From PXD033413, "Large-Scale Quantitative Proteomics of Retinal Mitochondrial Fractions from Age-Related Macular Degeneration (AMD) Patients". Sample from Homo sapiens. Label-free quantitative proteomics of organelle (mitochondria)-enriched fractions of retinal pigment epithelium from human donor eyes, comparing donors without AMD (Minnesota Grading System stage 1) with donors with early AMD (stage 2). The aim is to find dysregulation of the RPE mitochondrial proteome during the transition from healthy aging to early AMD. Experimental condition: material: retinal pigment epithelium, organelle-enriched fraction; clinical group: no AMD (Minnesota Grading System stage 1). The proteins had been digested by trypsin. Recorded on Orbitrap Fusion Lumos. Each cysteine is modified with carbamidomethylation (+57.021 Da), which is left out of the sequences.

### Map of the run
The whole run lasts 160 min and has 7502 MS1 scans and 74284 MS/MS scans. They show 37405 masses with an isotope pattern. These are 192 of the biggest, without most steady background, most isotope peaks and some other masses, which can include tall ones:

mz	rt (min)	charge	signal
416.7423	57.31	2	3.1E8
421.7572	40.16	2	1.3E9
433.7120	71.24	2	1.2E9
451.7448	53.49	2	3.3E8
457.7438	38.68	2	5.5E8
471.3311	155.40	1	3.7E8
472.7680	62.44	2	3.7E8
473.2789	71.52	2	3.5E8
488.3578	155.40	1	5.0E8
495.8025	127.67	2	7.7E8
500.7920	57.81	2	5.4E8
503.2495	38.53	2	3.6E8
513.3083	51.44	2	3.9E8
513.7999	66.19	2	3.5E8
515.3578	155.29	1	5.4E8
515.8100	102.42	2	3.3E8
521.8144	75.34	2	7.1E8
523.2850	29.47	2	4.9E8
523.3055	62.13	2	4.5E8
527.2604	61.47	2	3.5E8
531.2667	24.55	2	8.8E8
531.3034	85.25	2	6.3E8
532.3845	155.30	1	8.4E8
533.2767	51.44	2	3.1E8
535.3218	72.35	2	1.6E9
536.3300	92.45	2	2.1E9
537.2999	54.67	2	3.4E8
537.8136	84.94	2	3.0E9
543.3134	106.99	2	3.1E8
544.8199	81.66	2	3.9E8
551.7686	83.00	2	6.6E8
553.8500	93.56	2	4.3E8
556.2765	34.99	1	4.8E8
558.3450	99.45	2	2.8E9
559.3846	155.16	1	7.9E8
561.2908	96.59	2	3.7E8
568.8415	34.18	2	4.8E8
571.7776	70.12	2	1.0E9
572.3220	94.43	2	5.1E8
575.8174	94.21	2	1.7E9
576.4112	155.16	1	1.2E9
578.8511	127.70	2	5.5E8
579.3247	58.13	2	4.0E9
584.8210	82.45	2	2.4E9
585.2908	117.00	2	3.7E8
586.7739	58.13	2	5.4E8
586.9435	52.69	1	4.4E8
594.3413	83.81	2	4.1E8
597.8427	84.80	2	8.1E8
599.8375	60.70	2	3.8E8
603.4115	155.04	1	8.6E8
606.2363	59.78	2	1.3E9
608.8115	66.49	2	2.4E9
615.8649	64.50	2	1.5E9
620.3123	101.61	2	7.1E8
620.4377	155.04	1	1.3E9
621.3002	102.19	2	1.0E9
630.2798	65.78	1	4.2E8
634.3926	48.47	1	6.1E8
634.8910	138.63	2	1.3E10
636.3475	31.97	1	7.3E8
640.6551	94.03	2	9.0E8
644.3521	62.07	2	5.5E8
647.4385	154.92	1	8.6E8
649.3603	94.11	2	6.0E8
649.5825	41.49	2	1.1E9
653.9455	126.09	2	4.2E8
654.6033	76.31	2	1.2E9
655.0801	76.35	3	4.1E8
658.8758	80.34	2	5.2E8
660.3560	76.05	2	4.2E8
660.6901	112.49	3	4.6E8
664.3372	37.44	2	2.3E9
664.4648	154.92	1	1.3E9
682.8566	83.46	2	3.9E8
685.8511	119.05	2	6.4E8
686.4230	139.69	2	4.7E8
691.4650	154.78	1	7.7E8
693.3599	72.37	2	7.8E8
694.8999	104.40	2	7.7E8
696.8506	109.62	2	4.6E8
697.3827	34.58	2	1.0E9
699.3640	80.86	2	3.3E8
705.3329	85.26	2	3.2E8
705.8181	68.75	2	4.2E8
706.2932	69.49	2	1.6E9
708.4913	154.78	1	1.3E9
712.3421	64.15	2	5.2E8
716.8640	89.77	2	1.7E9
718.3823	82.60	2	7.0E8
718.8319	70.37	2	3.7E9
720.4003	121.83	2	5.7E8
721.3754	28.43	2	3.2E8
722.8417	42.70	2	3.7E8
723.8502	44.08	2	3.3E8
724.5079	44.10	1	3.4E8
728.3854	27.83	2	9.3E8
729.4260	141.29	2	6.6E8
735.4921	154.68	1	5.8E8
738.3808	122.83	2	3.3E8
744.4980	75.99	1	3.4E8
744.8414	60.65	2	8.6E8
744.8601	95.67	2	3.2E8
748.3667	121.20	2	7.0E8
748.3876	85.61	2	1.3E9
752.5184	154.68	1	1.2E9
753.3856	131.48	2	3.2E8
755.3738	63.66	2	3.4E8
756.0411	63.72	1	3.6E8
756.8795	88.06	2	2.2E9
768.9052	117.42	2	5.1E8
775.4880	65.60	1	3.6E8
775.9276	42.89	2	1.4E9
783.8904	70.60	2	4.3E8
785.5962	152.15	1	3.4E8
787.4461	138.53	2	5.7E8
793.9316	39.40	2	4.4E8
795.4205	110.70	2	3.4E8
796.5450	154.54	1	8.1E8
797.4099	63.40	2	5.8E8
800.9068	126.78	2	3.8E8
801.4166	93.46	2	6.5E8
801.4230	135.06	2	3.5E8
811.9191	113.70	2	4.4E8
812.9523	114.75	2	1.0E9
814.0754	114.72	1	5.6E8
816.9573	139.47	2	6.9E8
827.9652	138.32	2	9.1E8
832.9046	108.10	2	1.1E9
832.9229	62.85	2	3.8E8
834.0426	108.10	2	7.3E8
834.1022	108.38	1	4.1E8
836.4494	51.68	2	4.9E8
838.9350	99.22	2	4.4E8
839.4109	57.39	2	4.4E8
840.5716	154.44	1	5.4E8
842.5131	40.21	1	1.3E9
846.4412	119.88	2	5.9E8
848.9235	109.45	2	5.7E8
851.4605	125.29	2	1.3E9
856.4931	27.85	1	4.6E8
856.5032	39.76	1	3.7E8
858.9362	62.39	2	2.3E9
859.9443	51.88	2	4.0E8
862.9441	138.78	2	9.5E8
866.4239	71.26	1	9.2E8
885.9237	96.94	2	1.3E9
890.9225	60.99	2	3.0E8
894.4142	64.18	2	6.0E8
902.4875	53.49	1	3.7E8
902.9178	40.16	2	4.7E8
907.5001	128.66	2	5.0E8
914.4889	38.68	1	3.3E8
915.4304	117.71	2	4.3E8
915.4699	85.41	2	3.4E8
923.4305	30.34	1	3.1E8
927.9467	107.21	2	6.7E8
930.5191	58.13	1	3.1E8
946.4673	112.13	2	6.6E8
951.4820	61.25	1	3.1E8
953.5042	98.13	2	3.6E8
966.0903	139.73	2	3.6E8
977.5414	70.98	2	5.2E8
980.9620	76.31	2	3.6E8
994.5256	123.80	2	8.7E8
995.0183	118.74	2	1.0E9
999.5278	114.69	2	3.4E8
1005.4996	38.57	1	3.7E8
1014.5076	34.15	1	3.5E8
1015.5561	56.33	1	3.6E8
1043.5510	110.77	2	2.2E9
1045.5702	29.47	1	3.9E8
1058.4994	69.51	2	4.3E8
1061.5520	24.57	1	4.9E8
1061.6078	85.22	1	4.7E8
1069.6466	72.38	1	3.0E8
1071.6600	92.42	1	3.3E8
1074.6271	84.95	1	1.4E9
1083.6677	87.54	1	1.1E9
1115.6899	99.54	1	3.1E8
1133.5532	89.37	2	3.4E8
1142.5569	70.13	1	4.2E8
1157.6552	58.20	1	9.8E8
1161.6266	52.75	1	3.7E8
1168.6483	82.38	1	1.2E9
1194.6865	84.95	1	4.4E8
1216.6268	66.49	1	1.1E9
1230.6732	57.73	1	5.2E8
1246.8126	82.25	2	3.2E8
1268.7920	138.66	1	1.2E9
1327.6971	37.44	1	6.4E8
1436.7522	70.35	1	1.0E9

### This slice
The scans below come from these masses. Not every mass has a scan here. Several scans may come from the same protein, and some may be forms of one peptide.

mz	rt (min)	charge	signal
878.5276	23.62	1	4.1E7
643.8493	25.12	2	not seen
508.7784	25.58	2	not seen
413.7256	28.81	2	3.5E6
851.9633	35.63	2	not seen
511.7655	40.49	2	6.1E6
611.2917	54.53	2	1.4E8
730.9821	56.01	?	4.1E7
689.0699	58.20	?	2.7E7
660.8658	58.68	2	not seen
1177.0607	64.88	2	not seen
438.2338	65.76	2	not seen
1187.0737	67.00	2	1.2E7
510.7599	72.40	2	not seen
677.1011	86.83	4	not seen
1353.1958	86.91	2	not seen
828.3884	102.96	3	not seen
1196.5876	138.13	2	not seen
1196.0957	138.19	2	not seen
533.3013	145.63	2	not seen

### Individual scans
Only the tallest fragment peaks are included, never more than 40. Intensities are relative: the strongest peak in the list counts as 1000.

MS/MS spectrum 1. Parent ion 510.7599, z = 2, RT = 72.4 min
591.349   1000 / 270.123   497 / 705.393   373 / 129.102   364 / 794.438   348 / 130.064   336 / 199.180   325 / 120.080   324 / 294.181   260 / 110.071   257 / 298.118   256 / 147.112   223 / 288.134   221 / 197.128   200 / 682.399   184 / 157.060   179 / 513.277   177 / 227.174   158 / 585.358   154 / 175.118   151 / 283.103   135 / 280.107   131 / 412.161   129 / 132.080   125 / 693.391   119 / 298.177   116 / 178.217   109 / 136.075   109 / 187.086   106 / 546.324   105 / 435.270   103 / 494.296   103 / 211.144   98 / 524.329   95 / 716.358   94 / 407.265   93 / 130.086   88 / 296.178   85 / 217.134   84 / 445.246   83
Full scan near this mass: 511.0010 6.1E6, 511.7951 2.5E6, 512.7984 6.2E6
Identified fragments: [(147.112, "y1 +K"), (294.181, "y2 +F"), (407.265, "y3 +L"), (494.296, "y4 +S"), (591.349, "y5 +P"), (296.178, "y5++"), (705.393, "y6 +N"), (129.102, "y1-H2O"), (130.086, "y1-NH3"), (298.118, "b2-H2O"), (412.161, "b3-H2O"), (288.134, "a2"), (298.177, "internal PSL"), (445.246, "internal PSLF"), (120.080, "F immonium")]
Best match: EWNPSLFK (secure, 99%)

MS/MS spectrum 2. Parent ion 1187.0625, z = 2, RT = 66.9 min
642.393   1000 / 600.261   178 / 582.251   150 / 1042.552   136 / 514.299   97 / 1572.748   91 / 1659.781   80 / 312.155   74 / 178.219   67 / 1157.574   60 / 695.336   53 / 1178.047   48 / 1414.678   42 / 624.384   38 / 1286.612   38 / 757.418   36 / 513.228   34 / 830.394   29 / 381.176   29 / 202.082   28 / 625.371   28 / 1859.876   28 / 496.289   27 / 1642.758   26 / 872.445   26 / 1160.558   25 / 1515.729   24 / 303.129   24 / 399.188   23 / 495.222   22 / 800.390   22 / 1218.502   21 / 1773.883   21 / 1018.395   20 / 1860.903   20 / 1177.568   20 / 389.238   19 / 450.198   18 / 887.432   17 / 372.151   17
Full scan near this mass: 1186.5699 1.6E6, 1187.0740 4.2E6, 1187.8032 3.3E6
Identified fragments: no ion series assigned
Best match: no peptide assigned

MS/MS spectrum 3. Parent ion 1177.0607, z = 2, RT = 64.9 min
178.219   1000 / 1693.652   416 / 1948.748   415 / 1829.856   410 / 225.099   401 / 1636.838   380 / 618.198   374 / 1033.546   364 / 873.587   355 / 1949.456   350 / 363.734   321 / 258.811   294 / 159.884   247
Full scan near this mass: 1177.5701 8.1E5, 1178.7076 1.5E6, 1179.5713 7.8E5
Identified fragments: [(1636.838, "y15"), (225.099, "b2 +SH"), (618.198, "b5 +MM[Oxidation]D")]
Best match: SHMM[Oxidation]DVQGSTQDSAIKDFVLK (outside chance, 35%) or SHM[Oxidation]MDVQGSTQDSAIKDFVLK (outside chance, 25%)

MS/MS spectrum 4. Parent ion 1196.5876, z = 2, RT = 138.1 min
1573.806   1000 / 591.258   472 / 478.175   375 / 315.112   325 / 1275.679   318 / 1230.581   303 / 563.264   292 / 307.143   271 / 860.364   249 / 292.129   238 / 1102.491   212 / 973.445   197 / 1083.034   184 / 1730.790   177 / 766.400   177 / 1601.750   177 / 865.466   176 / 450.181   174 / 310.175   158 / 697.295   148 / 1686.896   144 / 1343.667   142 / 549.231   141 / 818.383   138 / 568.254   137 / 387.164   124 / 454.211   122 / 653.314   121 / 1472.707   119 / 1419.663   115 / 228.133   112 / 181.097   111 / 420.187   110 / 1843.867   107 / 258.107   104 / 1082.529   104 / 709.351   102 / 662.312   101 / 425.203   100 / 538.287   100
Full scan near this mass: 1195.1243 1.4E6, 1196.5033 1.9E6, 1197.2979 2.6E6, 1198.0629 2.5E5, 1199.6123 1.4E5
Identified fragments: [(310.175, "y2 +YK"), (425.203, "y3 +D"), (538.287, "y4 +I"), (653.314, "y5 +D"), (766.400, "y6 +L"), (865.466, "y7 +V"), (1275.679, "y11"), (1573.806, "y14 +PSN"), (1686.896, "y15 +L"), (1082.529, "y19++"), (228.133, "b2 +VQ"), (818.383, "b7"), (315.112, "internal PGC"), (478.175, "internal PGCY"), (591.258, "internal PGCYL"), (1083.034, "y19++ 13C")]
Best match: VQPGCYLPSNPEAIVLDIDYK selected as M+1 (uncertain, 50%) or VQ[Deamidated]PGCYLPSNPEAIVLDIDYK (outside chance, 10%)

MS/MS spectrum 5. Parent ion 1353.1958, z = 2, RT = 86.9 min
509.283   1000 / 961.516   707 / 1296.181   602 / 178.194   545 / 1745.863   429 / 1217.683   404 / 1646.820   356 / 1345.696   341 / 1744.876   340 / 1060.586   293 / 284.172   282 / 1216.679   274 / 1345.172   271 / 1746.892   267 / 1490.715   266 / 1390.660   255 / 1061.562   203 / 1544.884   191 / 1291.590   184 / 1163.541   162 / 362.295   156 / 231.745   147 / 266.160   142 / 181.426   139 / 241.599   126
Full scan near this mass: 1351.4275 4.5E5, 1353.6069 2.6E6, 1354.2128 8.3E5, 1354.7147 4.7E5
Identified fragments: [(284.172, "y2 +HK"), (509.283, "y4 +PQ"), (961.516, "y9"), (1060.586, "y10 +V"), (1216.679, "y12 +GV"), (1291.590, "b11"), (1390.660, "b12 +V"), (1744.876, "b16"), (266.160, "y2-H2O"), (1217.683, "y12 13C")]
Best match: DPEIQEALHEEVVGVVPAGQVPQHK (probable, 90%)

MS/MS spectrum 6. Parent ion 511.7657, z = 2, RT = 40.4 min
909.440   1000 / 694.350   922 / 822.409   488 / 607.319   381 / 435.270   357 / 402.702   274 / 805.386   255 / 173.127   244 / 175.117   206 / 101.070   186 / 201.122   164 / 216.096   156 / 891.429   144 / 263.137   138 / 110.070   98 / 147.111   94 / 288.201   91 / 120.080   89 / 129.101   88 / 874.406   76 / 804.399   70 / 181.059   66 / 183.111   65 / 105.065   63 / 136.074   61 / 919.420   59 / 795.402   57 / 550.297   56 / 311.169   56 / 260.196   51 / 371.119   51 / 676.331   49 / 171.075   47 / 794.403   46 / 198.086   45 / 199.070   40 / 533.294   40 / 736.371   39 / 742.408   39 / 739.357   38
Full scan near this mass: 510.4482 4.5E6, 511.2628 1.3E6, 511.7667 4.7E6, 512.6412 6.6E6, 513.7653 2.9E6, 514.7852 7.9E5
Identified fragments: [(175.117, "y1 +R"), (288.201, "y2 +L"), (435.270, "y3 +F"), (550.297, "y4 +D"), (607.319, "y5 +G"), (694.350, "y6 +S"), (822.409, "y7 +Q"), (909.440, "y8 +S"), (201.122, "b2 +IS"), (804.399, "y7-H2O"), (805.386, "y7-NH3"), (402.702, "y7-H2O++"), (891.429, "y8-H2O"), (183.111, "b2-H2O"), (311.169, "b3-H2O"), (173.127, "a2"), (198.086, "internal SQ-H2O"), (216.096, "internal SQ"), (101.070, "Q immonium"), (120.080, "F immonium")]
Best match: ISQSGDFLR (secure, 99%)

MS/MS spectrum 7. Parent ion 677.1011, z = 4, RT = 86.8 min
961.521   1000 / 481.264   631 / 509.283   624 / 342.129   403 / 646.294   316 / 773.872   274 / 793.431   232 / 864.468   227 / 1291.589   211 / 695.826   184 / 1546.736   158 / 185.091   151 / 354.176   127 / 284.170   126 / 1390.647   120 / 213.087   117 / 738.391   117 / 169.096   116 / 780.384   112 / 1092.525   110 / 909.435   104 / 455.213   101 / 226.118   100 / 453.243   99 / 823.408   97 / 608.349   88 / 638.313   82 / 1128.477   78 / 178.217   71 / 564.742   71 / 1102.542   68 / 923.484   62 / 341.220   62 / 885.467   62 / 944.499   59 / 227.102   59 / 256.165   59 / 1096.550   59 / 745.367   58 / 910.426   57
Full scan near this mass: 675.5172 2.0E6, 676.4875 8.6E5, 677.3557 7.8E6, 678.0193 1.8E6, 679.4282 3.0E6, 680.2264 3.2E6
The same neutral mass as scan 5, in a different charge state and at about the same time. Recurring here: scan 5's b11, b12, y2, y4 and y9.
Identified fragments: [(284.170, "y2 +HK"), (509.283, "y4 +PQ"), (608.349, "y5 +V"), (793.431, "y7 +GQ"), (864.468, "y8 +A"), (961.521, "y9 +P"), (481.264, "y9++"), (213.087, "b2 +DP"), (342.129, "b3 +E"), (455.213, "b4 +I"), (1291.589, "b11"), (646.294, "b11++"), (1390.647, "b12 +V"), (695.826, "b12++"), (745.367, "b13++ +V"), (1546.736, "b14 +G"), (773.872, "b14++"), (823.408, "b15++ +V"), (944.499, "y9-NH3"), (185.091, "a2"), (169.096, "internal PA"), (226.118, "internal PQ"), (227.102, "internal PE"), (256.165, "internal VVG"), (354.176, "internal PAGQ"), (453.243, "internal QVPQ")]
Best match: DPEIQEALHEEVVGVVPAGQVPQHK (secure, 98%)

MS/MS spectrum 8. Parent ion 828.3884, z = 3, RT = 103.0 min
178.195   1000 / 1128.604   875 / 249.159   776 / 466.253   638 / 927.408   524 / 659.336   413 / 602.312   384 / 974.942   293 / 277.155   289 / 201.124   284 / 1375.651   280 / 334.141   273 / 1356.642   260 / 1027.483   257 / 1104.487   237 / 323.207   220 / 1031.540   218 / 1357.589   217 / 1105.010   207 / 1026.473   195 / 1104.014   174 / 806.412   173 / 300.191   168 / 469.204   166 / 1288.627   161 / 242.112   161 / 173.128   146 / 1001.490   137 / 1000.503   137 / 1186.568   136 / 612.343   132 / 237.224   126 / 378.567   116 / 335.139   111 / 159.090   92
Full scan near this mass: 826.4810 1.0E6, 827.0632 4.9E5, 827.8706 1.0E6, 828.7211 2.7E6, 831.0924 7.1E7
Identified fragments: [(659.336, "y6"), (806.412, "y7 +F"), (1031.540, "y9 +PK"), (1128.604, "y10 +P"), (1288.627, "y11 +C"), (1375.651, "y12 +S"), (1104.014, "y19++"), (277.155, "b2 +IY"), (1104.487, "b19++"), (249.159, "a2"), (323.207, "internal PPK"), (334.141, "internal AFD")]
Best match: IYSTAFDYFSCPPKFPTQGEK (probable, 90%)
Looks chimeric with: SIVTDLVSQMDPHGR/2 at m/z 827.91, with b2 201.124, b3 300.191, y4 466.253, y8 927.408, y9 1026.473

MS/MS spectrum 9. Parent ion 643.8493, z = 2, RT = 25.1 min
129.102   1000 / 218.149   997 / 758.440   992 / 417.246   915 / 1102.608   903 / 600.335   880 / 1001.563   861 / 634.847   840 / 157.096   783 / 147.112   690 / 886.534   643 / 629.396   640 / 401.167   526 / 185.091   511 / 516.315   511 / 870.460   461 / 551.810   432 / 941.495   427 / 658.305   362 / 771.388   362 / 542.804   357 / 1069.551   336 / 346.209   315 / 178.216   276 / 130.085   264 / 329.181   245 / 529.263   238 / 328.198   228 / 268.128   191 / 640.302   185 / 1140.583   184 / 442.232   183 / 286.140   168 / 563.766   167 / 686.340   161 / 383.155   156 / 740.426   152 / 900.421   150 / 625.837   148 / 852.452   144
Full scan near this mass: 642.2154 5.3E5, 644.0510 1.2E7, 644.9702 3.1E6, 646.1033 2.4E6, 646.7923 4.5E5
Identified fragments: [(147.112, "y1 +K"), (218.149, "y2 +A"), (346.209, "y3 +Q"), (417.246, "y4 +A"), (516.315, "y5 +V"), (629.396, "y6 +L"), (758.440, "y7 +E"), (886.534, "y8 +K"), (1001.563, "y9 +D"), (1102.608, "y10 +T"), (551.810, "y10++"), (600.335, "y11++ +P"), (185.091, "b2 +SP"), (286.140, "b3 +T"), (401.167, "b4 +D"), (529.263, "b5 +K"), (658.305, "b6 +E"), (771.388, "b7 +L"), (870.460, "b8 +V"), (941.495, "b9 +A"), (1069.551, "b10 +Q"), (1140.583, "b11 +A"), (129.102, "y1-H2O"), (130.085, "y1-NH3"), (328.198, "y3-H2O"), (329.181, "y3-NH3"), (740.426, "y7-H2O"), (542.804, "y10-H2O++"), (268.128, "b3-H2O"), (383.155, "b4-H2O"), (852.452, "b8-H2O"), (157.096, "a2"), (634.847, "precursor-H2O++"), (442.232, "internal PTDK")]
Best match: SPTDKELVAQAK (secure, 99%)

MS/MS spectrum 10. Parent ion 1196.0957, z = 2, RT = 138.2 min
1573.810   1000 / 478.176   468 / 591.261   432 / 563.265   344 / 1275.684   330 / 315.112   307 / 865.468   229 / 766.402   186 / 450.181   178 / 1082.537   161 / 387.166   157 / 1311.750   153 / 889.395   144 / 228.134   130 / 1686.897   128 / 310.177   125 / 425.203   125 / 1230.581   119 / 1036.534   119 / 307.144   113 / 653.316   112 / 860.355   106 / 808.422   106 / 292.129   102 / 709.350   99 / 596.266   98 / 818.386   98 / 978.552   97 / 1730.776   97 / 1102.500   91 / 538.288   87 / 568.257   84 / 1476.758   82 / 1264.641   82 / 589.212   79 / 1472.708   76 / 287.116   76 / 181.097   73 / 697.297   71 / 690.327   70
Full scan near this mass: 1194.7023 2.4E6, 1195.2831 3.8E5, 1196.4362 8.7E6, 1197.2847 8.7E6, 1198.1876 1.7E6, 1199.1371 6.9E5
Identified fragments: [(310.177, "y2 +YK"), (425.203, "y3 +D"), (538.288, "y4 +I"), (653.316, "y5 +D"), (766.402, "y6 +L"), (865.468, "y7 +V"), (978.552, "y8 +I"), (1275.684, "y11 +PEA"), (1476.758, "y13 +SN"), (1573.810, "y14 +P"), (1686.897, "y15 +L"), (1082.537, "y19++"), (228.134, "b2 +VQ"), (818.386, "b7"), (315.112, "internal PGC"), (478.176, "internal PGCY"), (591.261, "internal PGCYL"), (596.266, "internal PSNPEA")]
Best match: VQPGCYLPSNPEAIVLDIDYK (secure, 99%)

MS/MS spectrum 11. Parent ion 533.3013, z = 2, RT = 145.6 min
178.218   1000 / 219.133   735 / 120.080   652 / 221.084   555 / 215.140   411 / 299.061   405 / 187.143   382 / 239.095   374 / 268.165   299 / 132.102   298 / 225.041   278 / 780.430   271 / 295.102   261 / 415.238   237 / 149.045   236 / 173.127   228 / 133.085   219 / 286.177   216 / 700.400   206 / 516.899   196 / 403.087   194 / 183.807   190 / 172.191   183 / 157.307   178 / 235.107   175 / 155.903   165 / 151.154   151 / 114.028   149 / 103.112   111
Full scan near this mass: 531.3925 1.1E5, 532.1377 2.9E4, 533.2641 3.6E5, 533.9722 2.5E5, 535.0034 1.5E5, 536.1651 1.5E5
Identified fragments: [(132.102, "y1 +L"), (219.133, "y2 +S"), (780.430, "y7"), (215.140, "b2 +TL"), (286.177, "b3 +A"), (700.400, "b7"), (268.165, "b3-H2O"), (187.143, "a2"), (120.080, "F immonium")]
Best match: TLAPGLFFSL (secure, 99%)

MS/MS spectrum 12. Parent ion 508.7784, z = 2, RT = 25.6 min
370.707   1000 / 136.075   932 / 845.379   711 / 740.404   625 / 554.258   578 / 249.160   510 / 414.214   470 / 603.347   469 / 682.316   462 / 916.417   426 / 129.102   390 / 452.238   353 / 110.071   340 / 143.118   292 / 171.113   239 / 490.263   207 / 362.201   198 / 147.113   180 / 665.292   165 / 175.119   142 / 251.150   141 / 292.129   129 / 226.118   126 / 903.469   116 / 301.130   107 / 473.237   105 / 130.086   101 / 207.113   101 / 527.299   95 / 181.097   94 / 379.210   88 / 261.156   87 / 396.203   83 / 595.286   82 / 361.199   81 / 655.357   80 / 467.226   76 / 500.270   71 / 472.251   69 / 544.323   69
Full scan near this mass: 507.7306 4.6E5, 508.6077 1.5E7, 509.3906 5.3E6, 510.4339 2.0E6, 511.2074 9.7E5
Identified fragments: [(147.113, "y1 +K"), (261.156, "y2 +N"), (362.201, "y3 +T"), (490.263, "y4 +Q"), (603.347, "y5 +L"), (740.404, "y6 +H"), (370.707, "y6++"), (903.469, "y7 +Y"), (452.238, "y7++"), (414.214, "b3 +LYH"), (527.299, "b4 +L"), (655.357, "b5 +Q"), (129.102, "y1-H2O"), (130.086, "y1-NH3"), (472.251, "y4-H2O"), (473.237, "y4-NH3"), (396.203, "b3-H2O"), (249.160, "a2"), (500.270, "precursor-NH3++"), (251.150, "internal HL"), (301.130, "internal YH"), (379.210, "internal HLQ"), (110.071, "H immonium"), (136.075, "Y immonium")]
Best match: LYHLQTNK (secure, 99%)
Looks chimeric with: VAYQSYER/2 at m/z 508.24, with b2 171.113, y1 175.119, y3 467.226, y4 554.258, y5 682.316, y6 845.379, y7 916.417

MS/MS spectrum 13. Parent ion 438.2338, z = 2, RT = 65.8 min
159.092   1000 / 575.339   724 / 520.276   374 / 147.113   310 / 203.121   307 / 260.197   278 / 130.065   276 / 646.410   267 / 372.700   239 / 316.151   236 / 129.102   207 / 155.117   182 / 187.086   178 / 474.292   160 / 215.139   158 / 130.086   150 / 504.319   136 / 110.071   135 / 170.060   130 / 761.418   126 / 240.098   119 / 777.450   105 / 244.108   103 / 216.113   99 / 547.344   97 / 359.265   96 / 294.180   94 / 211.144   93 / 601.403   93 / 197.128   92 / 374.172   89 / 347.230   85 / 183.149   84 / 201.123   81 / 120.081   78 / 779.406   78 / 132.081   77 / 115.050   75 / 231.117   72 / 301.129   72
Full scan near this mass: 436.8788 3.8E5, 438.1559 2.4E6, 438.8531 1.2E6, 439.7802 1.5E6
Identified fragments: [(147.113, "y1 +K"), (260.197, "y2 +L"), (359.265, "y3 +V"), (474.292, "y4 +D"), (575.339, "y5 +T"), (761.418, "y6 +W"), (115.050, "b2 +GG"), (301.129, "b3 +W"), (129.102, "y1-H2O"), (130.086, "y1-NH3"), (372.700, "y6-NH3++"), (216.113, "internal GW-CO"), (244.108, "internal GW"), (316.151, "internal TDV"), (159.092, "W immonium")]
Best match: GGWTDVLK (secure, 99%)

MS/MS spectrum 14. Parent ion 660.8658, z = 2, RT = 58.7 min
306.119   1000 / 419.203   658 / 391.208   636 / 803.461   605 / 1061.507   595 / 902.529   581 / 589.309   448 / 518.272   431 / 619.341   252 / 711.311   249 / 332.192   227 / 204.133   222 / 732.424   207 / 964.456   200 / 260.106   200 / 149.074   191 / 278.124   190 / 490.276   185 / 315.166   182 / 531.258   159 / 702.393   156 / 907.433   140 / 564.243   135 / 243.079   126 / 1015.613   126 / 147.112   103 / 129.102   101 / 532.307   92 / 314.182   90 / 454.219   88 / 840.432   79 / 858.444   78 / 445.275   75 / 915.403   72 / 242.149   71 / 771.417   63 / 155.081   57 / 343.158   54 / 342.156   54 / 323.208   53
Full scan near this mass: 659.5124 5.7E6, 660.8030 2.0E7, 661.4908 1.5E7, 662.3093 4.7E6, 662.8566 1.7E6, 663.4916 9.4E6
Identified fragments: [(147.112, "y1 +K"), (204.133, "y2 +G"), (332.192, "y3 +Q"), (445.275, "y4 +I"), (532.307, "y5 +S"), (619.341, "y6 +S"), (732.424, "y7 +I"), (803.461, "y8 +A"), (902.529, "y9 +V"), (1015.613, "y10 +I"), (306.119, "b3 +[Gln->pyro-Glu]-QGH"), (419.203, "b4 +I"), (518.272, "b5 +V"), (589.309, "b6 +A"), (702.393, "b7 +I"), (129.102, "y1-H2O"), (314.182, "y3-H2O"), (315.166, "y3-NH3"), (771.417, "b8-H2O"), (858.444, "b9-H2O"), (278.124, "a3"), (391.208, "a4"), (490.276, "a5"), (242.149, "internal IQ")]
Best match: [Gln->pyro-Glu]-QGHIVAISSIQGK (secure, 99%)
Looks chimeric with: MQPGPVFGNMDK/2 at m/z 660.81, with b2 260.106, y5 564.243, y6 711.311, y8 907.433, y9 964.456, y10 1061.507

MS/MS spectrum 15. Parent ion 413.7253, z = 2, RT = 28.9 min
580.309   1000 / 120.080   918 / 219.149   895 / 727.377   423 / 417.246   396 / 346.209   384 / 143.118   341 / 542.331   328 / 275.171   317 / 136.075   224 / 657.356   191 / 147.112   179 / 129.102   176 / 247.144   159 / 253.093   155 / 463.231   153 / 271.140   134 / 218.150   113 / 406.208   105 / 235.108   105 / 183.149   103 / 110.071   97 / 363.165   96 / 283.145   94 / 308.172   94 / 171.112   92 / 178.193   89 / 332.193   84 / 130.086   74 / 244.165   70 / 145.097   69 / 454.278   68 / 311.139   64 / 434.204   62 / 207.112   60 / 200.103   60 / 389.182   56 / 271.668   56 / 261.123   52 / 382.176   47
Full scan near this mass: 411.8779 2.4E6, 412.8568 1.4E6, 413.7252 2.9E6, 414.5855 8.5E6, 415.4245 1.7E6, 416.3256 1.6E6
Identified fragments: [(147.112, "y1 +K"), (218.150, "y2 +A"), (275.171, "y3 +G"), (346.209, "y4 +A"), (417.246, "y5 +A"), (580.309, "y6 +Y"), (727.377, "y7 +F"), (247.144, "b2 +VF"), (129.102, "y1-H2O"), (130.086, "y1-NH3"), (463.231, "b4-H2O"), (219.149, "a2"), (200.103, "internal AAG"), (207.112, "internal YA-CO"), (235.108, "internal YA"), (271.140, "internal AAGA"), (283.145, "internal FY-CO"), (311.139, "internal FY"), (363.165, "internal YAAG"), (382.176, "internal FYA"), (120.080, "F immonium"), (136.075, "Y immonium")]
Best match: VFYAAGAK (secure, 99%)

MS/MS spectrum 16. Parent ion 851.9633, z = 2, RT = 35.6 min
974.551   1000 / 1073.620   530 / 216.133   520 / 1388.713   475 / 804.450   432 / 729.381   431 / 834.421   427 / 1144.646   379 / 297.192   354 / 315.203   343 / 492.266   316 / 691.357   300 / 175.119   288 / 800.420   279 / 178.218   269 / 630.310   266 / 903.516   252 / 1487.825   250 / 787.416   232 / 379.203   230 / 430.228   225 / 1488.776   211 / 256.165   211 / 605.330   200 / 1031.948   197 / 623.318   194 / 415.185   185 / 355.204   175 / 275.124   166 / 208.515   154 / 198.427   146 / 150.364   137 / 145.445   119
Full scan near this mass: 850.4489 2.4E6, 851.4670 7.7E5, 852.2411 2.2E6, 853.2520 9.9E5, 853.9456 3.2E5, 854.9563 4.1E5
Identified fragments: [(355.204, "y3 +HAK"), (492.266, "y4 +H"), (691.357, "y6 +QA"), (804.450, "y7 +L"), (903.516, "y8 +V"), (974.551, "y9 +A"), (1073.620, "y10 +V"), (1144.646, "y11 +A"), (1388.713, "y13 +DE"), (1487.825, "y14 +V"), (216.133, "b2 +SK"), (315.203, "b3 +V"), (430.228, "b4 +D"), (630.310, "b6 +EA"), (729.381, "b7 +V"), (800.420, "b8 +A"), (787.416, "y7-NH3"), (297.192, "b3-H2O"), (275.124, "internal HH"), (415.185, "internal VDEA")]
Best match: SKVDEAVAVLQAHHAK (secure, 99%)

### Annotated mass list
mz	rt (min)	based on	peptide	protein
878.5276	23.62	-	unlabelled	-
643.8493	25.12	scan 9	SPTDKELVAQAK	BOK
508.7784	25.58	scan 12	LYHLQTNK	GALNT11
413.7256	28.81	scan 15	VFYAAGAK	DHRS7B
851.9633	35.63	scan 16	SKVDEAVAVLQAHHAK	PABPC4
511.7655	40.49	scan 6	ISQSGDFLR	FKBP9
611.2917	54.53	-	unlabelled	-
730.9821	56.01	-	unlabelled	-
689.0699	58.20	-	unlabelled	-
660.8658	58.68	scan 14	[Gln->pyro-Glu]-QGHIVAISSIQGK	DHRS7B
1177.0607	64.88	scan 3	SHMM[Oxidation]DVQGSTQDSAIKDFVLK (only a guess)	PDIA4, if the peptide is right
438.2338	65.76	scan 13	GGWTDVLK	BOK
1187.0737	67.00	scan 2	unlabelled	-
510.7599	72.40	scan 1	EWNPSLFK	ABCC1
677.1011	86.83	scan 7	DPEIQEALHEEVVGVVPAGQVPQHK	CYP27A1
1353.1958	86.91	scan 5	DPEIQEALHEEVVGVVPAGQVPQHK	CYP27A1
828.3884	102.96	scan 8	IYSTAFDYFSCPPKFPTQGEK	PI4KA (or a close relative)
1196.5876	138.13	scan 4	VQPGCYLPSNPEAIVLDIDYK selected as M+1 (uncertain)	PI4KA, if the peptide is right
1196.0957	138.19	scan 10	VQPGCYLPSNPEAIVLDIDYK	PI4KA
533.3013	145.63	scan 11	TLAPGLFFSL	DHRS7B

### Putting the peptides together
- Scans 8 and 10: 2 peptides of Phosphatidylinositol 4-kinase alpha (PI4KA, P42356). These scans cover residues 1378-1398 and 1770-1790 of its 2102 residues. 1 of the peptides could also come from a close relative. Scan 4 may belong here too.
- Scans 9 and 13: 2 peptides of Bcl-2-related ovarian killer protein (BOK, Q9UMX3). These scans cover residues 21-32 and 169-176 of its 212 residues.
- Scans 11, 14 and 15: 3 peptides of Dehydrogenase/reductase SDR family member 7B (DHRS7B, Q6IAN0). These scans cover residues 71-78, 186-198 and 302-311 of its 325 residues.